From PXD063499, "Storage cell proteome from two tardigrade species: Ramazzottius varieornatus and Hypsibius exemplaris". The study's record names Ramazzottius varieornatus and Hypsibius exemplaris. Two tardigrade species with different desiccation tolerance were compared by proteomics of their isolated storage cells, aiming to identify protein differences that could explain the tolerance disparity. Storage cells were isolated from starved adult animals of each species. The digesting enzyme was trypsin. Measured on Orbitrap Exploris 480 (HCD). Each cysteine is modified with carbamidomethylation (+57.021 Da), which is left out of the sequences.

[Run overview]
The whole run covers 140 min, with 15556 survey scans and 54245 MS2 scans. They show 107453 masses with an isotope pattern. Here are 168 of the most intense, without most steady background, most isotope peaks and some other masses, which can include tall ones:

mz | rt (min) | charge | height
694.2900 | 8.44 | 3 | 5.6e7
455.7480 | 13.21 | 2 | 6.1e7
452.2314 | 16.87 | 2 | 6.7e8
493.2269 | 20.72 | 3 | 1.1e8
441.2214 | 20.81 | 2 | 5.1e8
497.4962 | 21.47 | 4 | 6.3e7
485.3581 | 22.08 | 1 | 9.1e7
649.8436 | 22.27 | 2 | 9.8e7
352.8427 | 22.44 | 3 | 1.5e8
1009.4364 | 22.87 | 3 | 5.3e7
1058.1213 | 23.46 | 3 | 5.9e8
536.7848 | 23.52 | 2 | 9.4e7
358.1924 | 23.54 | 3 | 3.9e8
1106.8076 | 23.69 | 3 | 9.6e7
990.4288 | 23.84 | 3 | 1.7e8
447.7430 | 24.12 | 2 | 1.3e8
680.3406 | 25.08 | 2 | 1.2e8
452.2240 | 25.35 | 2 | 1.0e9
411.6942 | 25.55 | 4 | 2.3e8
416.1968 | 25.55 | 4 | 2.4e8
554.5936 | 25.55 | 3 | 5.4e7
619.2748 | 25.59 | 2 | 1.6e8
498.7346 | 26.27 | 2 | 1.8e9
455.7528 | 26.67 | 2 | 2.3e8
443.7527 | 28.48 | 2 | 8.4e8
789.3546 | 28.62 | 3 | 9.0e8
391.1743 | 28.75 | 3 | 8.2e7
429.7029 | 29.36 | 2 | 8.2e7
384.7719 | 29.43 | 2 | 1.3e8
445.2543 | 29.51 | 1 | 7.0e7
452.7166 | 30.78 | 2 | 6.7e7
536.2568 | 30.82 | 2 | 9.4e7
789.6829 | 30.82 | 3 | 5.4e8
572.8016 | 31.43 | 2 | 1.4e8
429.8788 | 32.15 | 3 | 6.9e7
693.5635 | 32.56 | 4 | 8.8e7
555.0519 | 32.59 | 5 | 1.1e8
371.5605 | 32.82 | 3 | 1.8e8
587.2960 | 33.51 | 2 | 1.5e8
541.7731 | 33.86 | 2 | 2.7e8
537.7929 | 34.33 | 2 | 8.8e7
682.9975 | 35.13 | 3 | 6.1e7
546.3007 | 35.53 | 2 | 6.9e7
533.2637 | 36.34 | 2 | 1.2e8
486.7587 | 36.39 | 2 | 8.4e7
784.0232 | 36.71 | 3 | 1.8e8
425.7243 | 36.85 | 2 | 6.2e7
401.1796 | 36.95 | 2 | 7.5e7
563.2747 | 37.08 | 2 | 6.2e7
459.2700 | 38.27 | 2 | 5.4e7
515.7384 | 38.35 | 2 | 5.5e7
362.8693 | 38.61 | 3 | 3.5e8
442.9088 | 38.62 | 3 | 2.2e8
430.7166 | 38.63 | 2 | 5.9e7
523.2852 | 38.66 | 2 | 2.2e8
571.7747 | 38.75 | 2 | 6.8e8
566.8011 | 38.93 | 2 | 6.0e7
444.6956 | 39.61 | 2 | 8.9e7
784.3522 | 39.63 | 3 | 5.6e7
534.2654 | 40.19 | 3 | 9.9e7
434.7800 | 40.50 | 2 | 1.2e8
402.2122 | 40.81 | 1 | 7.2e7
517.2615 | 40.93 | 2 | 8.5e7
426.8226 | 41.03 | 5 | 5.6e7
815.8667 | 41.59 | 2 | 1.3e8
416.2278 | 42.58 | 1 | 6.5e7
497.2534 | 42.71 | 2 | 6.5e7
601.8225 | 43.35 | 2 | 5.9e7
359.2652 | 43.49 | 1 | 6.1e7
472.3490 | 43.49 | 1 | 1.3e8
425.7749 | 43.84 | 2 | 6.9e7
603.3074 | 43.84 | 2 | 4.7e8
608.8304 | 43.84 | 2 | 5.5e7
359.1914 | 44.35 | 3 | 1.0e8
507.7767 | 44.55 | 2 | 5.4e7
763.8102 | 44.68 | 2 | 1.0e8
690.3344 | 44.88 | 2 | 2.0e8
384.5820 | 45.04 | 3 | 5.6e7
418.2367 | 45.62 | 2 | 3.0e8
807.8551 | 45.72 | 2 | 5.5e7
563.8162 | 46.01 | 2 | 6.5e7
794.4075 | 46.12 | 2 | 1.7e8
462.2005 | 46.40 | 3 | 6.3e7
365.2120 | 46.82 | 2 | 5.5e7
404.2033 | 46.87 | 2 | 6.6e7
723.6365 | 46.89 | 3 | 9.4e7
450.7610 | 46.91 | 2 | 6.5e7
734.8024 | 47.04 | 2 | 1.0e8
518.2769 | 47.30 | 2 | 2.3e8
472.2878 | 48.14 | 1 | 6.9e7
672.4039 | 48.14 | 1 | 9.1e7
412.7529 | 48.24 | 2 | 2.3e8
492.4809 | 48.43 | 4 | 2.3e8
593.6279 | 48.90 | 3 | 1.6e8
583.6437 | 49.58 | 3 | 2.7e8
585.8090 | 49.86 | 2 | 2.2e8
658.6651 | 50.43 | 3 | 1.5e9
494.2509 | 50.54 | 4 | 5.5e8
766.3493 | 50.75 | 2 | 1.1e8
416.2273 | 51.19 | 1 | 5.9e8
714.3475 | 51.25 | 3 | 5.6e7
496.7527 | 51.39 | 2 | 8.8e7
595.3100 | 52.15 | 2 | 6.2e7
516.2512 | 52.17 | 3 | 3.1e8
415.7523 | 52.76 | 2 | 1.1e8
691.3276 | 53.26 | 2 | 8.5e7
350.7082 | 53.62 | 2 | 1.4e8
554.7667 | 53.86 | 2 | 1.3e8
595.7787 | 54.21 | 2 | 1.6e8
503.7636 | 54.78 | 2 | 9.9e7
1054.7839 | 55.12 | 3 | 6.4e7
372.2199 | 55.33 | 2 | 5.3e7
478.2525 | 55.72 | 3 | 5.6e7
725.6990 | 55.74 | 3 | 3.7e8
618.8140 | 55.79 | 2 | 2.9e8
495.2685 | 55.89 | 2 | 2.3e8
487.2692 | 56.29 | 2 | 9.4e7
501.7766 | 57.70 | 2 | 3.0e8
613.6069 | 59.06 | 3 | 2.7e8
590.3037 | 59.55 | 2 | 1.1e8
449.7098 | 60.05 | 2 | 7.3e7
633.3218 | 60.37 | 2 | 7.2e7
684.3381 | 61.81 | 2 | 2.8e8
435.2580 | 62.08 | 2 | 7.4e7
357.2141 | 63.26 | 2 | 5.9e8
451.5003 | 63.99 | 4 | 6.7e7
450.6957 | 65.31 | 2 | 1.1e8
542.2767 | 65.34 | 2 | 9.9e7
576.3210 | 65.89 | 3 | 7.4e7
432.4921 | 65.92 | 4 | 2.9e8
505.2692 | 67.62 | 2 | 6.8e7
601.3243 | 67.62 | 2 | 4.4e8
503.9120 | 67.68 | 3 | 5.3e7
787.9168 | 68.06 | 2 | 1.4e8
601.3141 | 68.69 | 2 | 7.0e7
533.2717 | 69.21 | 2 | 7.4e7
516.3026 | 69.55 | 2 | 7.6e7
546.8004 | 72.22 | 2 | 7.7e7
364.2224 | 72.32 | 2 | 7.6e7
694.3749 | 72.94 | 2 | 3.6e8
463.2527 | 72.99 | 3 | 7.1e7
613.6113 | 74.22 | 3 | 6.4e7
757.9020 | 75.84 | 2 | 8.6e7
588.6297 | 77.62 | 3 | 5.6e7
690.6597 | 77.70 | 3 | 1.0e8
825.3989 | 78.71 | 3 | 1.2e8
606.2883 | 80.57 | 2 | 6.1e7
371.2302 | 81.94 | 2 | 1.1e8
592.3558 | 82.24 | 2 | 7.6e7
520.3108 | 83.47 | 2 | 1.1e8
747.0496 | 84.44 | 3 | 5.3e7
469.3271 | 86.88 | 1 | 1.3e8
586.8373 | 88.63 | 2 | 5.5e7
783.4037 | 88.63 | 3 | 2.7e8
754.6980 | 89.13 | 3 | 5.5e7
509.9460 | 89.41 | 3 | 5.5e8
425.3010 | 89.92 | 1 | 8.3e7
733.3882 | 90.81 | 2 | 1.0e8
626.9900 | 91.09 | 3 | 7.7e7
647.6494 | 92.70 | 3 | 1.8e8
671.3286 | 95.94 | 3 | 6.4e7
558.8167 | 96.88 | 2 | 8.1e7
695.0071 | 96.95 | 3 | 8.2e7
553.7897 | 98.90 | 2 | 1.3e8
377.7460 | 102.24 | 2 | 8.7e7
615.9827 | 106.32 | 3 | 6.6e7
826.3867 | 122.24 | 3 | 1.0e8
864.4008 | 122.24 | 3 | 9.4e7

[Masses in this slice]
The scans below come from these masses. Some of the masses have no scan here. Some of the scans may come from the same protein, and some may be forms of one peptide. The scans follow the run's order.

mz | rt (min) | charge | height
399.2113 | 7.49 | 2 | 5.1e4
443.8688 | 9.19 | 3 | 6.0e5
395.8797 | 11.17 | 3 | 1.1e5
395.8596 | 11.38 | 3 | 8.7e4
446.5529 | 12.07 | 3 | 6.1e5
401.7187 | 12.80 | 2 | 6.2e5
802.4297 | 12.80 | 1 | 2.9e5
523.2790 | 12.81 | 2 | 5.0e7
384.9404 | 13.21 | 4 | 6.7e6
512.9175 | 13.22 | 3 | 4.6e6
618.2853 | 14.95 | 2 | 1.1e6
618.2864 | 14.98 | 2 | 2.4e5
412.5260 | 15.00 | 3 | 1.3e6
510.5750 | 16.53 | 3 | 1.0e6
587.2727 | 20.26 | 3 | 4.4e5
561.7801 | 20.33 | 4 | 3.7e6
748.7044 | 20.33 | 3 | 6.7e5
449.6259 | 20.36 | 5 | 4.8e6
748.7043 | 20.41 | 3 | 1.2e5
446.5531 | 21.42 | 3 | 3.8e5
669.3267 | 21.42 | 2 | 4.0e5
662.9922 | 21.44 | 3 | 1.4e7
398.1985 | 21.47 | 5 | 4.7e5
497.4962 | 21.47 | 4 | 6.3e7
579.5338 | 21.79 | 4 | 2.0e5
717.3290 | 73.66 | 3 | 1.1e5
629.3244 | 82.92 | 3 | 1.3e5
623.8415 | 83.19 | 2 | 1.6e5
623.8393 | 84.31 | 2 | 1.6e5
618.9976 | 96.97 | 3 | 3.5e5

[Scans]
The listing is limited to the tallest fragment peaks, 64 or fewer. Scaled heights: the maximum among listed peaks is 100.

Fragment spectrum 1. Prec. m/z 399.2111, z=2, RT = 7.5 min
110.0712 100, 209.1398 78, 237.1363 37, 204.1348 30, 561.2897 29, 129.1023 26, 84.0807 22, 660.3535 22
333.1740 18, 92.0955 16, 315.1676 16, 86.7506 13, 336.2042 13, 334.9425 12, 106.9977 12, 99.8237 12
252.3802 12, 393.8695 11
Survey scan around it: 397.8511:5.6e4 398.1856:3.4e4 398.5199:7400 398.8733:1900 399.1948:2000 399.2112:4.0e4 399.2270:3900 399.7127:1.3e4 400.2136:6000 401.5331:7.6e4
Peak assignments: y2+ = 204.1348, y3+ = 333.1740, y5+ = 561.2897, y6+ = 660.3535, b2+ = 237.1363, b3+ = 336.2042, y1-H2O+ = 129.1023, y3-H2O+ = 315.1676, a2+ = 209.1398, Imm-K-NH3 = 84.0807, Imm-H = 110.0712
Match: HVVEEGK - fairly high, 85%; else something unlisted - very low, 15%
Source protein: Uncharacterized protein (RvY_17964-1, A0A1D1W425)

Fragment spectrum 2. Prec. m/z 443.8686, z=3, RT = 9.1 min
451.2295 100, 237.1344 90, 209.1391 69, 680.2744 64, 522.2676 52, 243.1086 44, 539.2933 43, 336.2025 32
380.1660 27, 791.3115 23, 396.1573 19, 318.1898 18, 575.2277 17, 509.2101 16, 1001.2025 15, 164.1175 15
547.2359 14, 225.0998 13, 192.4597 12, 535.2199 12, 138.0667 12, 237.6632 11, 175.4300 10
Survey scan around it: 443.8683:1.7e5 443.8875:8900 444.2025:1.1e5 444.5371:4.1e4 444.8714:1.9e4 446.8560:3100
Peak assignments: y2+ = 243.1086, y3+ = 380.1660, y4+ = 509.2101, y6+ = 680.2744, y10++ = 547.2359, b2+ = 237.1344, b3+ = 336.2025, b4+ = 451.2295, b5+ = 522.2676, y2-H2O+ = 225.0998, y7-NH3+ = 791.3115, y7-NH3++ = 396.1573, b3-H2O+ = 318.1898, a2+ = 209.1391
Match: HVVDAQGNEHHS - high, 99%
Source protein: Uncharacterized protein (RvY_17964-1, A0A1D1W425)

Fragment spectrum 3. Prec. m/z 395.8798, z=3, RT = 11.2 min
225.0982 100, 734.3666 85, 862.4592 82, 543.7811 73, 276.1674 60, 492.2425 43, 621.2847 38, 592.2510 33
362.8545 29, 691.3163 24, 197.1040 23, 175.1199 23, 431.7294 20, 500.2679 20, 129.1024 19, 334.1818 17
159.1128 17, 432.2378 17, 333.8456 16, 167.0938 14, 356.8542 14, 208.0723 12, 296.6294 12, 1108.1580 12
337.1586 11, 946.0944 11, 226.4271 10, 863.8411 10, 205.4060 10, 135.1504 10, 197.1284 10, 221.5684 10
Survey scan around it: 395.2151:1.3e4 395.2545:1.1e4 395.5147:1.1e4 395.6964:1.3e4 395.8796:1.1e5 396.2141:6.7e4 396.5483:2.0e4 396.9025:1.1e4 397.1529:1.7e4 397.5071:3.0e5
Peak assignments: y1+ = 175.1199, y2+ = 276.1674, y4+ = 492.2425, y5+ = 621.2847, y6+ = 734.3666, y7+ = 862.4592, y7++ = 431.7294, y8++ = 500.2679, y8+++ = 333.8456, y9++ = 543.7811, y9+++ = 362.8545, a2+ = 159.1128, SH-CO internal = 197.1040, SH internal = 225.0982, y8+++ isotope = 334.1818
Match: VSHKIESETR - high, 99%
Source protein: Uncharacterized protein (RvY_17964-1, A0A1D1W425)

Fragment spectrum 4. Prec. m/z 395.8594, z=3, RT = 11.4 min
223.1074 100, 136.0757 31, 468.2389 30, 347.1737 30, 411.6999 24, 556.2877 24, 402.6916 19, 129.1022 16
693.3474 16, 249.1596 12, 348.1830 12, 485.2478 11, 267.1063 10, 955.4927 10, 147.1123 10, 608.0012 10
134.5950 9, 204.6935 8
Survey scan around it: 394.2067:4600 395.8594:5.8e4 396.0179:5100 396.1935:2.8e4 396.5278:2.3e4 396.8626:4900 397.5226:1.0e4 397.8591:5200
Peak assignments: y1+ = 147.1123, y3+ = 348.1830, y4+ = 485.2478, y5+ = 556.2877, y6+ = 693.3474, y6++ = 347.1737, y7++ = 411.6999, y8++ = 468.2389, y1-H2O+ = 129.1022, y7-H2O++ = 402.6916, a2+ = 223.1074, Imm-Y = 136.0757
Match: SYIEHAHNSK - high, 99%
Source protein: Multifunctional fusion protein (RvY_09609-1, A0A1D1V9Y7)

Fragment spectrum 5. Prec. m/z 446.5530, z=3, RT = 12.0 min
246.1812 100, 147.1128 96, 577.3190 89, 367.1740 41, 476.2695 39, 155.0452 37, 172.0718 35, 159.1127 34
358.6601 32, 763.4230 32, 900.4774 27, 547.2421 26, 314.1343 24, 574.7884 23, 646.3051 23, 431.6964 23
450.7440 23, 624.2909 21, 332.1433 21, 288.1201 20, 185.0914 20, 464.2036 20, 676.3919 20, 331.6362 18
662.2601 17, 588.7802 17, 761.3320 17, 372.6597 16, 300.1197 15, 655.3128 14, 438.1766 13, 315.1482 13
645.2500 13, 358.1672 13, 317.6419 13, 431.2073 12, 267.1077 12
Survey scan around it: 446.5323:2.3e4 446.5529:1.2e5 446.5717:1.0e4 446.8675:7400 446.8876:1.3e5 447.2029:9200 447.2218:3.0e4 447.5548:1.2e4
Peak assignments: y1+ = 147.1128, y2+ = 246.1812, y4+ = 476.2695, y5+ = 577.3190, y6+ = 676.3919, y7+ = 763.4230, y8+ = 900.4774, y8++ = 450.7440, b2+ = 172.0718, b4+ = 438.1766, b5++ = 288.1201, b6+ = 662.2601, b6++ = 331.6362, b7+ = 761.3320, b8++ = 431.6964, y10-H2O++ = 574.7884, b2-NH3+ = 155.0452, b7-NH3++ = 372.6597, EH internal = 267.1077, TTE-H2O internal = 314.1343, TTE internal = 332.1433
Match: GNEHHSVTTEVK - high, 99%
Source protein: Uncharacterized protein (RvY_17964-1, A0A1D1W425)

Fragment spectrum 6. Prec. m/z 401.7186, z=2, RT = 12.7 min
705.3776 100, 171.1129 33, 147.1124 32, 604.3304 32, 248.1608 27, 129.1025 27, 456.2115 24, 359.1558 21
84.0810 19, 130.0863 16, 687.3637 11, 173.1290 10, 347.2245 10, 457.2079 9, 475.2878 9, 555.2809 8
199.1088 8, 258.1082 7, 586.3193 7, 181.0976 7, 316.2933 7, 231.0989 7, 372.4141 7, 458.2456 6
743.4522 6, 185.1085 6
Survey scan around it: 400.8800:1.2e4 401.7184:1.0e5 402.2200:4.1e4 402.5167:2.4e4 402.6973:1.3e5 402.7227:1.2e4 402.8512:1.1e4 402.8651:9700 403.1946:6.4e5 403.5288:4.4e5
Peak assignments: y1+ = 147.1124, y2+ = 248.1608, y3+ = 347.2245, y4+ = 475.2878, y5+ = 604.3304, y6+ = 705.3776, b2+ = 199.1088, b4+ = 456.2115, b5+ = 555.2809, y1-H2O+ = 129.1025, y1-NH3+ = 130.0863, y5-H2O+ = 586.3193, y6-H2O+ = 687.3637, b2-H2O+ = 181.0976, a2+ = 171.1129, TE internal = 231.0989, EQ internal = 258.1082, TEQ internal = 359.1558, Imm-K-NH3 = 84.0810
Match: PTEQVTK - high, 99%
Source protein: Uncharacterized protein (RvY_17964-1, A0A1D1W425)

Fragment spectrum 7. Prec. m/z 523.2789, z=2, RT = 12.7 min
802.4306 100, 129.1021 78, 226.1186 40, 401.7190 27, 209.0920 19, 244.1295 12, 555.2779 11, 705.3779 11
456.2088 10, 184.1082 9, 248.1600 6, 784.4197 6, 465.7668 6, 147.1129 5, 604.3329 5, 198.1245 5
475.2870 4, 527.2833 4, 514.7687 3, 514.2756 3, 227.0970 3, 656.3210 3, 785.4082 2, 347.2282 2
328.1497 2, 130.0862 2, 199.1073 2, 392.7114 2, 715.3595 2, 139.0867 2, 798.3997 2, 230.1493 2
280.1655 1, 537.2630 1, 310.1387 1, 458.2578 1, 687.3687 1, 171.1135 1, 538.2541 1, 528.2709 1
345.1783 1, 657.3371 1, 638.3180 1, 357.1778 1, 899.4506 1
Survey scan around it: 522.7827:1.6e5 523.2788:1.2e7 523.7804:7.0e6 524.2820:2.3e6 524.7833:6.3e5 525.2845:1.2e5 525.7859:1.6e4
Against scan 6, this peptide measures about 243.12 Da heavier. The peaks in common include that scan's y1+, y2+, y3+, y4+, y5+ and y6+. Shifted by that mass: scan 6's b5+ to 798.3997 (b7+ here).
Peak assignments: y1+ = 147.1129, y2+ = 248.1600, y3+ = 347.2282, y4+ = 475.2870, y5+ = 604.3329, y6+ = 705.3779, y7+ = 802.4306, y7++ = 401.7190, y8++ = 465.7668, b2+ = 244.1295, b7+ = 798.3997, b8+ = 899.4506, y1-H2O+ = 129.1021, y1-NH3+ = 130.0862, y2-H2O+ = 230.1493, y4-NH3+ = 458.2578, y6-H2O+ = 687.3687, y7-H2O+ = 784.4197, y7-NH3+ = 785.4082, y7-H2O++ = 392.7114, b2-H2O+ = 226.1186, prec-H2O++ = 514.2756, prec-NH3++ = 514.7687, PT-CO internal = 171.1135, PT internal = 199.1073, PTE-H2O internal = 310.1387, PTE internal = 328.1497, EQV internal = 357.1778, PTEQ internal = 456.2088, PTEQV internal = 555.2779, PTEQVT internal = 656.3210
Match: DKPTEQVTK - high, 99%
Source protein: Uncharacterized protein (RvY_17964-1, A0A1D1W425)

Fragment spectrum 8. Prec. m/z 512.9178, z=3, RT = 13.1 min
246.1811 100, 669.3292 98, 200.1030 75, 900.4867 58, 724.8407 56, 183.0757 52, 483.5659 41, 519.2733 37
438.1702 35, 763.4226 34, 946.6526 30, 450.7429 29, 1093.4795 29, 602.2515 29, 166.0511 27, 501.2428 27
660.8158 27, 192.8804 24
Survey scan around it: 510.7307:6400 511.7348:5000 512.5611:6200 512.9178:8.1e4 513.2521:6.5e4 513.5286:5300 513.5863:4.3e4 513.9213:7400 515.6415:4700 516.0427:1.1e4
Relative to scan 5, this peptide measures about 199.09 Da heavier. Shared peaks include scan 5's y2+, y7+, y8+ and y8++.
Peak assignments: y2+ = 246.1811, y7+ = 763.4226, y8+ = 900.4867, y8++ = 450.7429, y9++ = 519.2733, y12++ = 669.3292, b2+ = 200.1030, y12-NH3++ = 660.8158, y13-NH3++ = 724.8407, b2-NH3+ = 183.0757
Match: AQGNEHHSVTTEVK - fairly high, 90%
Source protein: Uncharacterized protein (RvY_17964-1, A0A1D1W425)

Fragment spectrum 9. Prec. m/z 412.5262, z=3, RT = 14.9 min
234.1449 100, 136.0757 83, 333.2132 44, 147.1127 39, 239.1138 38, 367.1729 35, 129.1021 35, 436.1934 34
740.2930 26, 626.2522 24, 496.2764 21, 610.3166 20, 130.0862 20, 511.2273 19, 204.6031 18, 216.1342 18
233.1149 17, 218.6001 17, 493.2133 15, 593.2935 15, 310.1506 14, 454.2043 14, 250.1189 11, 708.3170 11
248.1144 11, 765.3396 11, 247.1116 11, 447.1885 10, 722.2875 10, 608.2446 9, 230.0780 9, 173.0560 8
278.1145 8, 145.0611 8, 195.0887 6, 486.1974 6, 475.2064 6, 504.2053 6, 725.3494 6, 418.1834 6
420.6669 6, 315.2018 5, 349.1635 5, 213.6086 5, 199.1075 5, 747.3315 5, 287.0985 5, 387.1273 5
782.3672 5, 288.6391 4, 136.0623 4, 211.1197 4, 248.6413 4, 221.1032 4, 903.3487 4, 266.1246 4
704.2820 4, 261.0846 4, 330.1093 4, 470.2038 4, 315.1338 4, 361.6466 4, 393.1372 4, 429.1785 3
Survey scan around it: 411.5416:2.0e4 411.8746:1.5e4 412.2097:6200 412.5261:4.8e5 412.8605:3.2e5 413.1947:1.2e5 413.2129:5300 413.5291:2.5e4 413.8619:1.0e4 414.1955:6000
Peak assignments: y1+ = 147.1127, y2+ = 234.1449, y3+ = 333.2132, y4+ = 496.2764, y4++ = 248.6413, y5+ = 610.3166, y6+ = 725.3494, y7+ = 782.3672, b2+ = 239.1138, b3+ = 310.1506, b4+ = 367.1729, b5+ = 454.2043, b6+ = 511.2273, b7+ = 626.2522, b8+ = 740.2930, y1-H2O+ = 129.1021, y1-NH3+ = 130.0862, y2-H2O+ = 216.1342, y3-H2O+ = 315.2018, y5-NH3+ = 593.2935, y6-NH3+ = 708.3170, y7-NH3+ = 765.3396, b2-H2O+ = 221.1032, b4-H2O+ = 349.1635, b5-H2O+ = 436.1934, b5-H2O++ = 218.6001, b6-H2O+ = 493.2133, b6-H2O++ = 247.1116, b7-H2O+ = 608.2446, b8-H2O+ = 722.2875, b8-H2O++ = 361.6466, a2+ = 211.1197, GS internal = 145.0611, GD internal = 173.0560, DN internal = 230.0780, NY-CO internal = 250.1189, NY internal = 278.1145, GDN internal = 287.0985, DNY internal = 393.1372, Imm-Y = 136.0757
Match: HTAGSGDNYVSK - high, 99%
Source protein: Uncharacterized protein (RvY_14923-1, A0A1D1VWN1)

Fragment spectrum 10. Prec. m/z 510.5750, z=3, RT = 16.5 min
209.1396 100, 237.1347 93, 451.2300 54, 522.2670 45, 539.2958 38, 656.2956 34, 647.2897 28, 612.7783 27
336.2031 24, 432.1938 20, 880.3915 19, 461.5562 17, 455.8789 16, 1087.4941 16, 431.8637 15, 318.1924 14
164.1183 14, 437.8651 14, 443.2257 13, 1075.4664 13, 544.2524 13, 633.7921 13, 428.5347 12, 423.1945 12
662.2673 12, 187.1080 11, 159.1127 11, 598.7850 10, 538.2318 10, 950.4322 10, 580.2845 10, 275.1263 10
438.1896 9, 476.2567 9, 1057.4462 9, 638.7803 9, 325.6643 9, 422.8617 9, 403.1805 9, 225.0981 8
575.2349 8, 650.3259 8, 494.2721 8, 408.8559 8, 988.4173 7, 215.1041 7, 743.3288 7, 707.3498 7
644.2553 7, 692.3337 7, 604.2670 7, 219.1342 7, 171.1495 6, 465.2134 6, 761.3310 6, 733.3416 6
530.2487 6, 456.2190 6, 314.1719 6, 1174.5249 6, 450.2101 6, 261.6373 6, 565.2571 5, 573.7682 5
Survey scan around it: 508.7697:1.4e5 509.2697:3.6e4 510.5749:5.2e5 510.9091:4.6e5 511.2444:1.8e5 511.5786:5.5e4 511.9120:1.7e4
Relative to scan 2, the neutral mass is about 200.12 Da heavier. Shared peaks include scan 2's b2+, b3+, b4+ and b5+. Moved by the same mass, divided by the ion's charge: that scan's y2+ to 443.2257 (y4+ here), y3+ to 580.2845 (y5+ here), y6+ to 880.3915 (y8+ here), y10++ to 647.2897 (y12++ here).
Peak assignments: y2+ = 219.1342, y4+ = 443.2257, y5+ = 580.2845, y8+ = 880.3915, y12++ = 647.2897, y12+++ = 431.8637, b2+ = 237.1347, b3+ = 336.2031, b4+ = 451.2300, b5+ = 522.2670, b5++ = 261.6373, b6+ = 650.3259, b6++ = 325.6643, b7+ = 707.3498, b9+ = 950.4322, b10+ = 1087.4941, b10++ = 544.2524, b11++ = 612.7783, b12++ = 656.2956, y7-H2O++ = 403.1805, y12-NH3++ = 638.7803, b3-H2O+ = 318.1924, b11-NH3++ = 604.2670, a2+ = 209.1396, a5+ = 494.2721, SV-CO internal = 159.1127, SV internal = 187.1080, VD internal = 215.1041, HS internal = 225.0981, HH internal = 275.1263, VVD internal = 314.1719, y12+++ isotope = 432.1938
Match: HVVDAQGNEHHSVT - high, 99%
Source protein: Uncharacterized protein (RvY_17964-1, A0A1D1W425)

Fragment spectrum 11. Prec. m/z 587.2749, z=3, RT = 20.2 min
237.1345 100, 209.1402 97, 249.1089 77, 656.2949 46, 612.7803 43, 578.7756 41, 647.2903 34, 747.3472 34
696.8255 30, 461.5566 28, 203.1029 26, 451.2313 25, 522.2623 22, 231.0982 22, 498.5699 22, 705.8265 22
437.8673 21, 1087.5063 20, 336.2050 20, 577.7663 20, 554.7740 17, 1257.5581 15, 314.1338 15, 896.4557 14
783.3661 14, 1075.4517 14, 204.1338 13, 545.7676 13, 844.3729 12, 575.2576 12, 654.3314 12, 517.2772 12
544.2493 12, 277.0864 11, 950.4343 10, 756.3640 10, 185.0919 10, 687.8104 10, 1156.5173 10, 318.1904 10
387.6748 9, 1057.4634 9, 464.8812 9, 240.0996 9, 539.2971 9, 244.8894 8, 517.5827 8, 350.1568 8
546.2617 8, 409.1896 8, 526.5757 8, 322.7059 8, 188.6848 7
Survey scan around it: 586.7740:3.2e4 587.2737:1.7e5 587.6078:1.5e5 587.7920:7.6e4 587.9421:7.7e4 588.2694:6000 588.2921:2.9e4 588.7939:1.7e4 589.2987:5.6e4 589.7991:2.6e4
Relative to scan 10, the neutral mass is about 230.10 Da heavier. The peaks in common include scan 10's b3+, b4+, b5+, b9+, b10+, b10++, b11++ and b12++.
Peak assignments: y2+ = 249.1089, y3+ = 350.1568, b2+ = 237.1345, b3+ = 336.2050, b4+ = 451.2313, b5+ = 522.2623, b9+ = 950.4343, b10+ = 1087.5063, b10++ = 544.2493, b11++ = 612.7803, b12++ = 656.2949, b13++ = 705.8265, b14++ = 756.3640, y2-H2O+ = 231.0982, b3-H2O+ = 318.1904, b12-H2O++ = 647.2903, b13-H2O++ = 696.8255, b14-H2O++ = 747.3472, a2+ = 209.1402, TT-H2O internal = 185.0919, TT internal = 203.1029
Match: HVVDAQGNEHHSVTTE - fairly high, 90%
Source protein: Uncharacterized protein (RvY_17964-1, A0A1D1W425)

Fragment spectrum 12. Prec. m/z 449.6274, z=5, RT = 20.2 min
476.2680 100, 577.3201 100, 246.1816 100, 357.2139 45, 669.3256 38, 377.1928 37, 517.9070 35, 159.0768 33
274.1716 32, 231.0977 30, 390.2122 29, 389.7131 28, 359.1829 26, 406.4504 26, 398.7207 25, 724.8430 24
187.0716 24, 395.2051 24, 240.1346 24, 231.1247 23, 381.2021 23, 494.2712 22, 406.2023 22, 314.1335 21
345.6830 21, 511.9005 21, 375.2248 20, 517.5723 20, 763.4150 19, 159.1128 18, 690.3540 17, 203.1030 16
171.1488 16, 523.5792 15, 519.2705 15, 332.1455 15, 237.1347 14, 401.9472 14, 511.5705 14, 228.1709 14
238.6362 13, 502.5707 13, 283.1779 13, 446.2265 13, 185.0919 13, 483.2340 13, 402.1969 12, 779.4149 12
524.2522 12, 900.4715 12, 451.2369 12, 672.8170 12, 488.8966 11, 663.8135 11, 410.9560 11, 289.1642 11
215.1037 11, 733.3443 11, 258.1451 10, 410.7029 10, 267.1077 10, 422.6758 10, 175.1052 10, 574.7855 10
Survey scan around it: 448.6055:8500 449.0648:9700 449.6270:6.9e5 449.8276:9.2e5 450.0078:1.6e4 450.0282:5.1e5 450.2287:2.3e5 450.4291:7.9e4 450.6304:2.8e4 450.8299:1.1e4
Relative to scan 8, the neutral mass is about 707.37 Da heavier. Shared peaks include scan 8's y2+, y7+, y8+, y9++ and y12++.
Peak assignments: y2+ = 246.1816, y3+ = 375.2248, y4+ = 476.2680, y4++ = 238.6362, y5+ = 577.3201, y5++ = 289.1642, y7+ = 763.4150, y8+ = 900.4715, y9++ = 519.2705, y12++ = 669.3256, y13++ = 733.3443, b2+ = 258.1451, b3+ = 395.2051, b4+ = 494.2712, b7+ = 779.4149, b7++ = 390.2122, b12++ = 672.8170, b14+++ = 523.5792, y2-H2O+ = 228.1709, y3-H2O+ = 357.2139, y10-H2O++ = 574.7855, y13-NH3++ = 724.8430, b2-H2O+ = 240.1346, b3-H2O+ = 377.1928, b6-H2O+ = 690.3540, b6-H2O++ = 345.6830, b7-H2O++ = 381.2021, b12-H2O++ = 663.8135, prec-NH3^5 = 446.2265, DA-CO internal = 159.0768, TT-H2O internal = 185.0919, DA internal = 187.0716, TT internal = 203.1030, VD internal = 215.1037, TE internal = 231.0977, HV internal = 237.1347, EH internal = 267.1077, TTE-H2O internal = 314.1335, TTE internal = 332.1455
Match: EKHVVDAQGNEHHSVTTEVK - high, 99%
Source protein: Uncharacterized protein (RvY_17964-1, A0A1D1W425)

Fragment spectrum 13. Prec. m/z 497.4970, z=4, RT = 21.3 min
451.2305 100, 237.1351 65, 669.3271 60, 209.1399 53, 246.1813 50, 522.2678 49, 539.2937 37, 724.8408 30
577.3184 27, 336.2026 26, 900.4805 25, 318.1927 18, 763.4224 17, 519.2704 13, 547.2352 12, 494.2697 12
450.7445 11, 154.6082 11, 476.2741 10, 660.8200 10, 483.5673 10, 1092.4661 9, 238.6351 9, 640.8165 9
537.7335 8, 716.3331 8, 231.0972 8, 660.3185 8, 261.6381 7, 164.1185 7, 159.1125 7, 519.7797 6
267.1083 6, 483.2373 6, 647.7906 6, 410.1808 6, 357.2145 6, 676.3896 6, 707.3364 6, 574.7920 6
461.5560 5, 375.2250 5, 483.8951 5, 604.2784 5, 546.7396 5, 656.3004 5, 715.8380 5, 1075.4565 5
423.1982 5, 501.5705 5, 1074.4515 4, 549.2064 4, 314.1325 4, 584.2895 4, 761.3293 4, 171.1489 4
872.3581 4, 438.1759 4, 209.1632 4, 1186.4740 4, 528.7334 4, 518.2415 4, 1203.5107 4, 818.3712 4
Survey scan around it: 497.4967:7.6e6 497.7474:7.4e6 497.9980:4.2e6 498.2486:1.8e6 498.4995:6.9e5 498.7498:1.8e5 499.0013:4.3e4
Against scan 11, this peptide measures about 227.16 Da heavier. Shared peaks include scan 11's b2+, b3+, b4+, b5+ and b12++. Moved by the same mass: that scan's y2+ to 476.2741 (y4+ here), y3+ to 577.3184 (y5+ here).
Peak assignments: y2+ = 246.1813, y3+ = 375.2250, y4+ = 476.2741, y5+ = 577.3184, y6+ = 676.3896, y7+ = 763.4224, y8+ = 900.4805, y8++ = 450.7445, y9++ = 519.2704, y11++ = 640.8165, y12++ = 669.3271, y16+++ = 584.2895, b2+ = 237.1351, b3+ = 336.2026, b4+ = 451.2305, b5+ = 522.2678, b5++ = 261.6381, b12++ = 656.3004, y3-H2O+ = 357.2145, y10-H2O++ = 574.7920, y12-H2O++ = 660.3185, y12-NH3++ = 660.8200, y13-NH3++ = 724.8408, b3-H2O+ = 318.1927, a2+ = 209.1399, a5+ = 494.2697, TE internal = 231.0972, EH internal = 267.1083, GNEH internal = 438.1759
Match: HVVDAQGNEHHSVTTEVK - high, 99%
Source protein: Uncharacterized protein (RvY_17964-1, A0A1D1W425)

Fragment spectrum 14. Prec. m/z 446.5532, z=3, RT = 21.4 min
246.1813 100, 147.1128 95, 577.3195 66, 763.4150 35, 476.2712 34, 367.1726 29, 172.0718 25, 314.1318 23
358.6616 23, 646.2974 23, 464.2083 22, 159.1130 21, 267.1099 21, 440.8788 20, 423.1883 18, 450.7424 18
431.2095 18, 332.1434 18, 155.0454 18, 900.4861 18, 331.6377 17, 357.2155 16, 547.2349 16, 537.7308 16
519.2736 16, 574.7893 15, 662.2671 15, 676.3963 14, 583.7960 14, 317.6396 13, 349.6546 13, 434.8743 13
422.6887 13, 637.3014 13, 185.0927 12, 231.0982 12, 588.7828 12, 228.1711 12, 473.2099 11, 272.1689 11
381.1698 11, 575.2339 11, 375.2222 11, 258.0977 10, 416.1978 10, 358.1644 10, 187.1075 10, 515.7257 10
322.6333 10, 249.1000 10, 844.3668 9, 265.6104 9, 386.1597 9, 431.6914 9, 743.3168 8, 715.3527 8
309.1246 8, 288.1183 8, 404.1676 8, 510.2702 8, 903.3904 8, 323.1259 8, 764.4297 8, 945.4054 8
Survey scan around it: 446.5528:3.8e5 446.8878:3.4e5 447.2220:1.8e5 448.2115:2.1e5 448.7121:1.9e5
The same precursor as scan 5, but 9 min later. Shared peaks include that scan's y1+, y2+, y4+, y5+, y6+, y7+, y8+ and y8++.
Peak assignments: y1+ = 147.1128, y2+ = 246.1813, y3+ = 375.2222, y4+ = 476.2712, y5+ = 577.3195, y6+ = 676.3963, y7+ = 763.4150, y8+ = 900.4861, y8++ = 450.7424, y9++ = 519.2736, y10++ = 583.7960, b2+ = 172.0718, b5+ = 575.2339, b5++ = 288.1183, b6+ = 662.2671, b6++ = 331.6377, b7++ = 381.1698, b8++ = 431.6914, y2-H2O+ = 228.1711, y3-H2O+ = 357.2155, y9-H2O++ = 510.2702, y10-H2O++ = 574.7893, b2-NH3+ = 155.0454, b6-H2O++ = 322.6333, b6-NH3++ = 323.1259, b7-H2O+ = 743.3168, b8-H2O+ = 844.3668, b8-H2O++ = 422.6887, b8-NH3++ = 423.1883, b9-H2O+ = 945.4054, b9-H2O++ = 473.2099, b10-H2O++ = 537.7308, a5+ = 547.2349, prec-NH3+++ = 440.8788, SV-CO internal = 159.1130, SV internal = 187.1075, TE internal = 231.0982, EH-H2O internal = 249.1000, EH internal = 267.1099, TTE internal = 332.1434, EHH-H2O internal = 386.1597, EHH internal = 404.1676
Match: GNEHHSVTTEVK - high, 99%
Source protein: Uncharacterized protein (RvY_17964-1, A0A1D1W425)

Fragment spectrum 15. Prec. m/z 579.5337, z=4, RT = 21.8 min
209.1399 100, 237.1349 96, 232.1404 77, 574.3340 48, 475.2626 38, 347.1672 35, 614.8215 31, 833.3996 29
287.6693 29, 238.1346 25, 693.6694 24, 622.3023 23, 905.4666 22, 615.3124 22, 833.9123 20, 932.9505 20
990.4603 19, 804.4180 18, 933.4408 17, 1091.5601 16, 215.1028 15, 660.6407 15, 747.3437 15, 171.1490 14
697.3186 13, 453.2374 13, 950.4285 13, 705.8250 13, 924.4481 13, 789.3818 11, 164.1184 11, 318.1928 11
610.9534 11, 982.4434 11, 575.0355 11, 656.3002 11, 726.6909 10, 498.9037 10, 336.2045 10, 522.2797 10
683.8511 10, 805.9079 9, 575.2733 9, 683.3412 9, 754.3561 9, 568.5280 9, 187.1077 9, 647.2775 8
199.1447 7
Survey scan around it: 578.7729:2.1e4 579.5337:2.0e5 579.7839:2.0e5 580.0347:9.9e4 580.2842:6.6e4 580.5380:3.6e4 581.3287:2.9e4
Relative to scan 13, the neutral mass is about 328.15 Da heavier. Shared peaks include that scan's b2+, b3+ and b12++. Moved by the same mass, divided by the ion's charge: that scan's y2+ to 574.3340 (y5+ here), y4+ to 804.4180 (y7+ here), y5+ to 905.4666 (y8+ here), y7+ to 1091.5601 (y10+ here), y8++ to 614.8215 (y11++ here).
Peak assignments: y2+ = 232.1404, y3+ = 347.1672, y4+ = 475.2626, y4++ = 238.1346, y5+ = 574.3340, y5++ = 287.6693, y7+ = 804.4180, y8+ = 905.4666, y8++ = 453.2374, y10+ = 1091.5601, y11++ = 614.8215, y12++ = 683.3412, y15++ = 833.3996, y17++ = 932.9505, y17+++ = 622.3023, y18++ = 990.4603, y18+++ = 660.6407, y19+++ = 693.6694, y20+++ = 726.6909, b2+ = 237.1349, b3+ = 336.2045, b9+ = 950.4285, b12++ = 656.3002, b13++ = 705.8250, y17-NH3++ = 924.4481, b3-H2O+ = 318.1928, b13-NH3++ = 697.3186, b14-H2O++ = 747.3437, a2+ = 209.1399, prec-H2O++++ = 575.0355, prec-NH3++++ = 575.2733, VV-CO internal = 171.1490, SV internal = 187.1077, VV internal = 199.1447, VD internal = 215.1028
Match: HVVDAQGNEHHSVTTEVKDGR - high, 99%
Source protein: Uncharacterized protein (RvY_17964-1, A0A1D1W425)

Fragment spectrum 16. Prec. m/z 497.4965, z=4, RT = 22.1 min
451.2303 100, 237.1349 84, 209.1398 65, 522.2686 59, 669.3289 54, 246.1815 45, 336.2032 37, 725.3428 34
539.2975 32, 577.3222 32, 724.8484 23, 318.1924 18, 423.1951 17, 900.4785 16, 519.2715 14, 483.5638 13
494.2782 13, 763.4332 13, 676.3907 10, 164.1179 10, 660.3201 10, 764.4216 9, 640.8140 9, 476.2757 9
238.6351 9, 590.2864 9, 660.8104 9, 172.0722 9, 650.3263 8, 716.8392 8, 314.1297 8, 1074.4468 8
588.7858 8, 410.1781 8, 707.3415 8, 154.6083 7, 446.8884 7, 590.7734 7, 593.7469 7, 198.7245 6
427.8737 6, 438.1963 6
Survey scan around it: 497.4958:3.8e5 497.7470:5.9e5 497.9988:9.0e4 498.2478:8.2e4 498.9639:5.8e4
Same precursor as scan 13. Shared peaks include that scan's y4+, y5+, y6+, y7+, y8+, y9++, y11++ and y12++.
Peak assignments: y2+ = 246.1815, y4+ = 476.2757, y4++ = 238.6351, y5+ = 577.3222, y6+ = 676.3907, y7+ = 763.4332, y8+ = 900.4785, y9++ = 519.2715, y11++ = 640.8140, y12++ = 669.3289, b2+ = 237.1349, b3+ = 336.2032, b4+ = 451.2303, b5+ = 522.2686, b6+ = 650.3263, b7+ = 707.3415, y12-H2O++ = 660.3201, y12-NH3++ = 660.8104, y13-NH3++ = 724.8484, b3-H2O+ = 318.1924, a2+ = 209.1398, GN internal = 172.0722
Match: HVVDAQGNEHHSVTTEVK - high, 99%
Source protein: Uncharacterized protein (RvY_17964-1, A0A1D1W425)

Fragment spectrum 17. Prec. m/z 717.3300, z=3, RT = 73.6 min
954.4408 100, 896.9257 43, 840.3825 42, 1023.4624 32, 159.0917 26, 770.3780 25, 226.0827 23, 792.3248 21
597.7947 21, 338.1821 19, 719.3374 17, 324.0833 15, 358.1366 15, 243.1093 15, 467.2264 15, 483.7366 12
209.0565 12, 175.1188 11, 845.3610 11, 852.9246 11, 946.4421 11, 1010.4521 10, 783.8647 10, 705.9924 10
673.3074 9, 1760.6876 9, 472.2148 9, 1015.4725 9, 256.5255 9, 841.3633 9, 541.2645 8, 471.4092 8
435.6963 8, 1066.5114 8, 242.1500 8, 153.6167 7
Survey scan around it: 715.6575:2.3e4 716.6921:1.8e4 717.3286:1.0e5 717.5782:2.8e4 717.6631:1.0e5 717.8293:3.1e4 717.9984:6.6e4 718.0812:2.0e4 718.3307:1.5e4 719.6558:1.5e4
Peak assignments: y1+ = 175.1188, y2+ = 338.1821, y3+ = 467.2264, y7++ = 483.7366, y9++ = 597.7947, y11++ = 719.3374, y13++ = 840.3825, y14++ = 896.9257, y15++ = 954.4408, b2+ = 243.1093, b3+ = 358.1366, b2-NH3+ = 226.0827
Match: NQDLNQQDLDRDLDEYR - high, 99%
Source protein: Uncharacterized protein (RvY_02606-1, A0A1D1UR39)

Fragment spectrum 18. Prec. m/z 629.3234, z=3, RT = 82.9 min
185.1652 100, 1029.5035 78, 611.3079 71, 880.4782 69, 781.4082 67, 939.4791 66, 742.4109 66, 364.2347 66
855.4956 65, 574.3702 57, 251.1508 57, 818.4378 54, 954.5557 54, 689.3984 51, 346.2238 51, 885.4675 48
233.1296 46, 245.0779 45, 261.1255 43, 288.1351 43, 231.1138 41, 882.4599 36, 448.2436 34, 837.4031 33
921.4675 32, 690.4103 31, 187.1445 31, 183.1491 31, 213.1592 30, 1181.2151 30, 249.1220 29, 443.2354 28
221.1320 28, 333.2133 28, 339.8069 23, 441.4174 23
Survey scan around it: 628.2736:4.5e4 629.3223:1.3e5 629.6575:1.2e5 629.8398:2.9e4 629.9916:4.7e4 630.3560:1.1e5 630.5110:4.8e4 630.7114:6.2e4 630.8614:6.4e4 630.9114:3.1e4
Peak assignments: y3+ = 333.2133, y4+ = 448.2436, y5+ = 611.3079, y7+ = 781.4082, y8+ = 882.4599, y9+ = 939.4791, b2+ = 251.1508, b3+ = 364.2347, b5+ = 574.3702, b6+ = 689.3984, b7+ = 818.4378, y9-H2O+ = 921.4675, b3-H2O+ = 346.2238
Match: HLLPIDEEGTGLYDSVK - high, 99%
Source protein: Uncharacterized protein (RvY_15333-1, A0A1D1VVU3)

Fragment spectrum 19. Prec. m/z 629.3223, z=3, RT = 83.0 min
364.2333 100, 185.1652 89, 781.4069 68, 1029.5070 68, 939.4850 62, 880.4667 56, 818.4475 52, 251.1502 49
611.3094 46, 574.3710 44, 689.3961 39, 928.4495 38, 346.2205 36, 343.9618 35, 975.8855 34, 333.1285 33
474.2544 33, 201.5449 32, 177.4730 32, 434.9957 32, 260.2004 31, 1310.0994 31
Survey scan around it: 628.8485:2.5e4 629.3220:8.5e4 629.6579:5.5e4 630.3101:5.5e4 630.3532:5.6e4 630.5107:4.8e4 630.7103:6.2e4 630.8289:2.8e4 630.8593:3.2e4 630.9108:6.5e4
Same precursor as scan 18 and at about the same time. Shared peaks include scan 18's b2+, b3+, b5+, b6+, b7+, y5+, y7+ and y9+.
Peak assignments: y5+ = 611.3094, y7+ = 781.4069, y9+ = 939.4850, b2+ = 251.1502, b3+ = 364.2333, b5+ = 574.3710, b6+ = 689.3961, b7+ = 818.4475, b3-H2O+ = 346.2205
Match: HLLPIDEEGTGLYDSVK - high, 99%
Source protein: Uncharacterized protein (RvY_15333-1, A0A1D1VVU3)

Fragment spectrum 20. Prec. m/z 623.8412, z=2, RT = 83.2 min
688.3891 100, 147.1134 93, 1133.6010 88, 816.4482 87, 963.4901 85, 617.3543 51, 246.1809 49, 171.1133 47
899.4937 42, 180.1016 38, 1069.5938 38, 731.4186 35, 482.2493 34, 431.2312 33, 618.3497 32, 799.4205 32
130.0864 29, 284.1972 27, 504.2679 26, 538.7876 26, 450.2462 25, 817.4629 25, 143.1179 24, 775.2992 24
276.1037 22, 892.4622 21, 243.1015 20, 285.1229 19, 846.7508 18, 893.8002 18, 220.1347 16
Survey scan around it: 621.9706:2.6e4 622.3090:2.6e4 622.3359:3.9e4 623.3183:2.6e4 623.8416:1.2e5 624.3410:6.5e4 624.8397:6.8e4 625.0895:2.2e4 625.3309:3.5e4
Peak assignments: y1+ = 147.1134, y2+ = 246.1809, y4+ = 504.2679, y5+ = 617.3543, y6+ = 688.3891, y7+ = 816.4482, y8+ = 963.4901, y8++ = 482.2493, y9++ = 538.7876, y10+ = 1133.6010, b2+ = 171.1133, b3+ = 284.1972, b4+ = 431.2312, y1-NH3+ = 130.0864, y7-NH3+ = 799.4205, y8-CH4SO++ = 450.2462, y10-CH4SO+ = 1069.5938, a2+ = 143.1179, M(ox)Q internal = 276.1037
Match: IGLM(ox)QALEEVK - high, 99%
Source protein: Multifunctional fusion protein (RvY_09609-1, A0A1D1V9Y7)

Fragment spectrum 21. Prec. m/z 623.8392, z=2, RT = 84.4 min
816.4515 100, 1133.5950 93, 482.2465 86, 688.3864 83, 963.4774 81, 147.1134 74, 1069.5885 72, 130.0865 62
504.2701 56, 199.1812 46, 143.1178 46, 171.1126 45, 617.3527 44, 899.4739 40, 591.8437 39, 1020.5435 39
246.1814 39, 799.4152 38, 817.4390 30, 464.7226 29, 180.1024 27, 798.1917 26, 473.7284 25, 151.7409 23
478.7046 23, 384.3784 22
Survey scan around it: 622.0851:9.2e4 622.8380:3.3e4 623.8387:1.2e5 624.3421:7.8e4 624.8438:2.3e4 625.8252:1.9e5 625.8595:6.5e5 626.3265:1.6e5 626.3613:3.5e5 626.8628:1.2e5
Same precursor as scan 20. The peaks in common include that scan's y2+, y4+, y5+, y6+, y7+, y8+, y8++ and y10+.
Peak assignments: y1+ = 147.1134, y2+ = 246.1814, y4+ = 504.2701, y5+ = 617.3527, y6+ = 688.3864, y7+ = 816.4515, y8+ = 963.4774, y8++ = 482.2465, y10+ = 1133.5950, b2+ = 171.1126, y1-NH3+ = 130.0865, y7-NH3+ = 799.4152, y8-NH3++ = 473.7284, y10-CH4SO+ = 1069.5885, a2+ = 143.1178, prec-CH4SO++ = 591.8437
Match: IGLM(ox)QALEEVK - high, 99%
Source protein: Multifunctional fusion protein (RvY_09609-1, A0A1D1V9Y7)

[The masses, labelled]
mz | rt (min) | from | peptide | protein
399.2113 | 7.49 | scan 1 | HVVEEGK | Uncharacterized protein (A0A1D1W425)
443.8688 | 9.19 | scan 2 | HVVDAQGNEHHS | Uncharacterized protein (A0A1D1W425)
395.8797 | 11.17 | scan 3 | VSHKIESETR | Uncharacterized protein (A0A1D1W425)
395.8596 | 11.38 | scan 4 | SYIEHAHNSK | Multifunctional fusion protein (A0A1D1V9Y7)
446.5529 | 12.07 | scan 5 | GNEHHSVTTEVK | Uncharacterized protein (A0A1D1W425)
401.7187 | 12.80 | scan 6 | PTEQVTK | Uncharacterized protein (A0A1D1W425)
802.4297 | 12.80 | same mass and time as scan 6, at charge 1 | PTEQVTK | Uncharacterized protein (A0A1D1W425)
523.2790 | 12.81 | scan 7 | DKPTEQVTK | Uncharacterized protein (A0A1D1W425)
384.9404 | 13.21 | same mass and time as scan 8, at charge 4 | AQGNEHHSVTTEVK | Uncharacterized protein (A0A1D1W425)
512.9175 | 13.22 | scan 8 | AQGNEHHSVTTEVK | Uncharacterized protein (A0A1D1W425)
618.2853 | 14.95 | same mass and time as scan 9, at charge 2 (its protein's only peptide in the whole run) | HTAGSGDNYVSK | Uncharacterized protein (A0A1D1VWN1) (rests on one peptide)
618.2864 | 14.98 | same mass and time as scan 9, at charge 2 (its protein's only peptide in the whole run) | HTAGSGDNYVSK | Uncharacterized protein (A0A1D1VWN1) (rests on one peptide)
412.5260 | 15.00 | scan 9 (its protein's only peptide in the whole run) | HTAGSGDNYVSK | Uncharacterized protein (A0A1D1VWN1) (rests on one peptide)
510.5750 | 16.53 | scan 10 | HVVDAQGNEHHSVT | Uncharacterized protein (A0A1D1W425)
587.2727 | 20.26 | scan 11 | HVVDAQGNEHHSVTTE | Uncharacterized protein (A0A1D1W425)
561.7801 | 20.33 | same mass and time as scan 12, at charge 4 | EKHVVDAQGNEHHSVTTEVK | Uncharacterized protein (A0A1D1W425)
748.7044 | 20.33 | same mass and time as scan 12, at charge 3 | EKHVVDAQGNEHHSVTTEVK | Uncharacterized protein (A0A1D1W425)
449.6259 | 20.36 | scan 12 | EKHVVDAQGNEHHSVTTEVK | Uncharacterized protein (A0A1D1W425)
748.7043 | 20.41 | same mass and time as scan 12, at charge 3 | EKHVVDAQGNEHHSVTTEVK | Uncharacterized protein (A0A1D1W425)
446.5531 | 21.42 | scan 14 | GNEHHSVTTEVK | Uncharacterized protein (A0A1D1W425)
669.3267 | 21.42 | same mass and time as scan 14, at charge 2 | GNEHHSVTTEVK | Uncharacterized protein (A0A1D1W425)
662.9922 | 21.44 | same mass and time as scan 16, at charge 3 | HVVDAQGNEHHSVTTEVK | Uncharacterized protein (A0A1D1W425)
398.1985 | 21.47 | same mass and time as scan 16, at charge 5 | HVVDAQGNEHHSVTTEVK | Uncharacterized protein (A0A1D1W425)
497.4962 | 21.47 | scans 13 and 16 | HVVDAQGNEHHSVTTEVK | Uncharacterized protein (A0A1D1W425)
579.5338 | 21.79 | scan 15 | HVVDAQGNEHHSVTTEVKDGR | Uncharacterized protein (A0A1D1W425)
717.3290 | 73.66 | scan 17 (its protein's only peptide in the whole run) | NQDLNQQDLDRDLDEYR | Uncharacterized protein (A0A1D1UR39) (rests on one peptide)
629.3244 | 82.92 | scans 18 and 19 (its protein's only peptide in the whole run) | HLLPIDEEGTGLYDSVK | Uncharacterized protein (A0A1D1VVU3) (rests on one peptide)
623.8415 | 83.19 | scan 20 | IGLM(ox)QALEEVK | Multifunctional fusion protein (A0A1D1V9Y7)
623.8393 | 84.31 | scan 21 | IGLM(ox)QALEEVK | Multifunctional fusion protein (A0A1D1V9Y7)
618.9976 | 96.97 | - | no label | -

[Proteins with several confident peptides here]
- Scans 1, 2, 3, 5, 6, 7, 8, 10, 11, 12, 13, 14, 15 and 16: 12 peptides of Uncharacterized protein (RvY_17964-1, A0A1D1W425). These scans cover residues 8-30, 45-53 and 56-72 of its 92 residues.
- Scans 4, 20 and 21: 2 peptides of Multifunctional fusion protein (RvY_09609-1, A0A1D1V9Y7). These scans cover residues 34-44 and 432-441 of its 595 residues.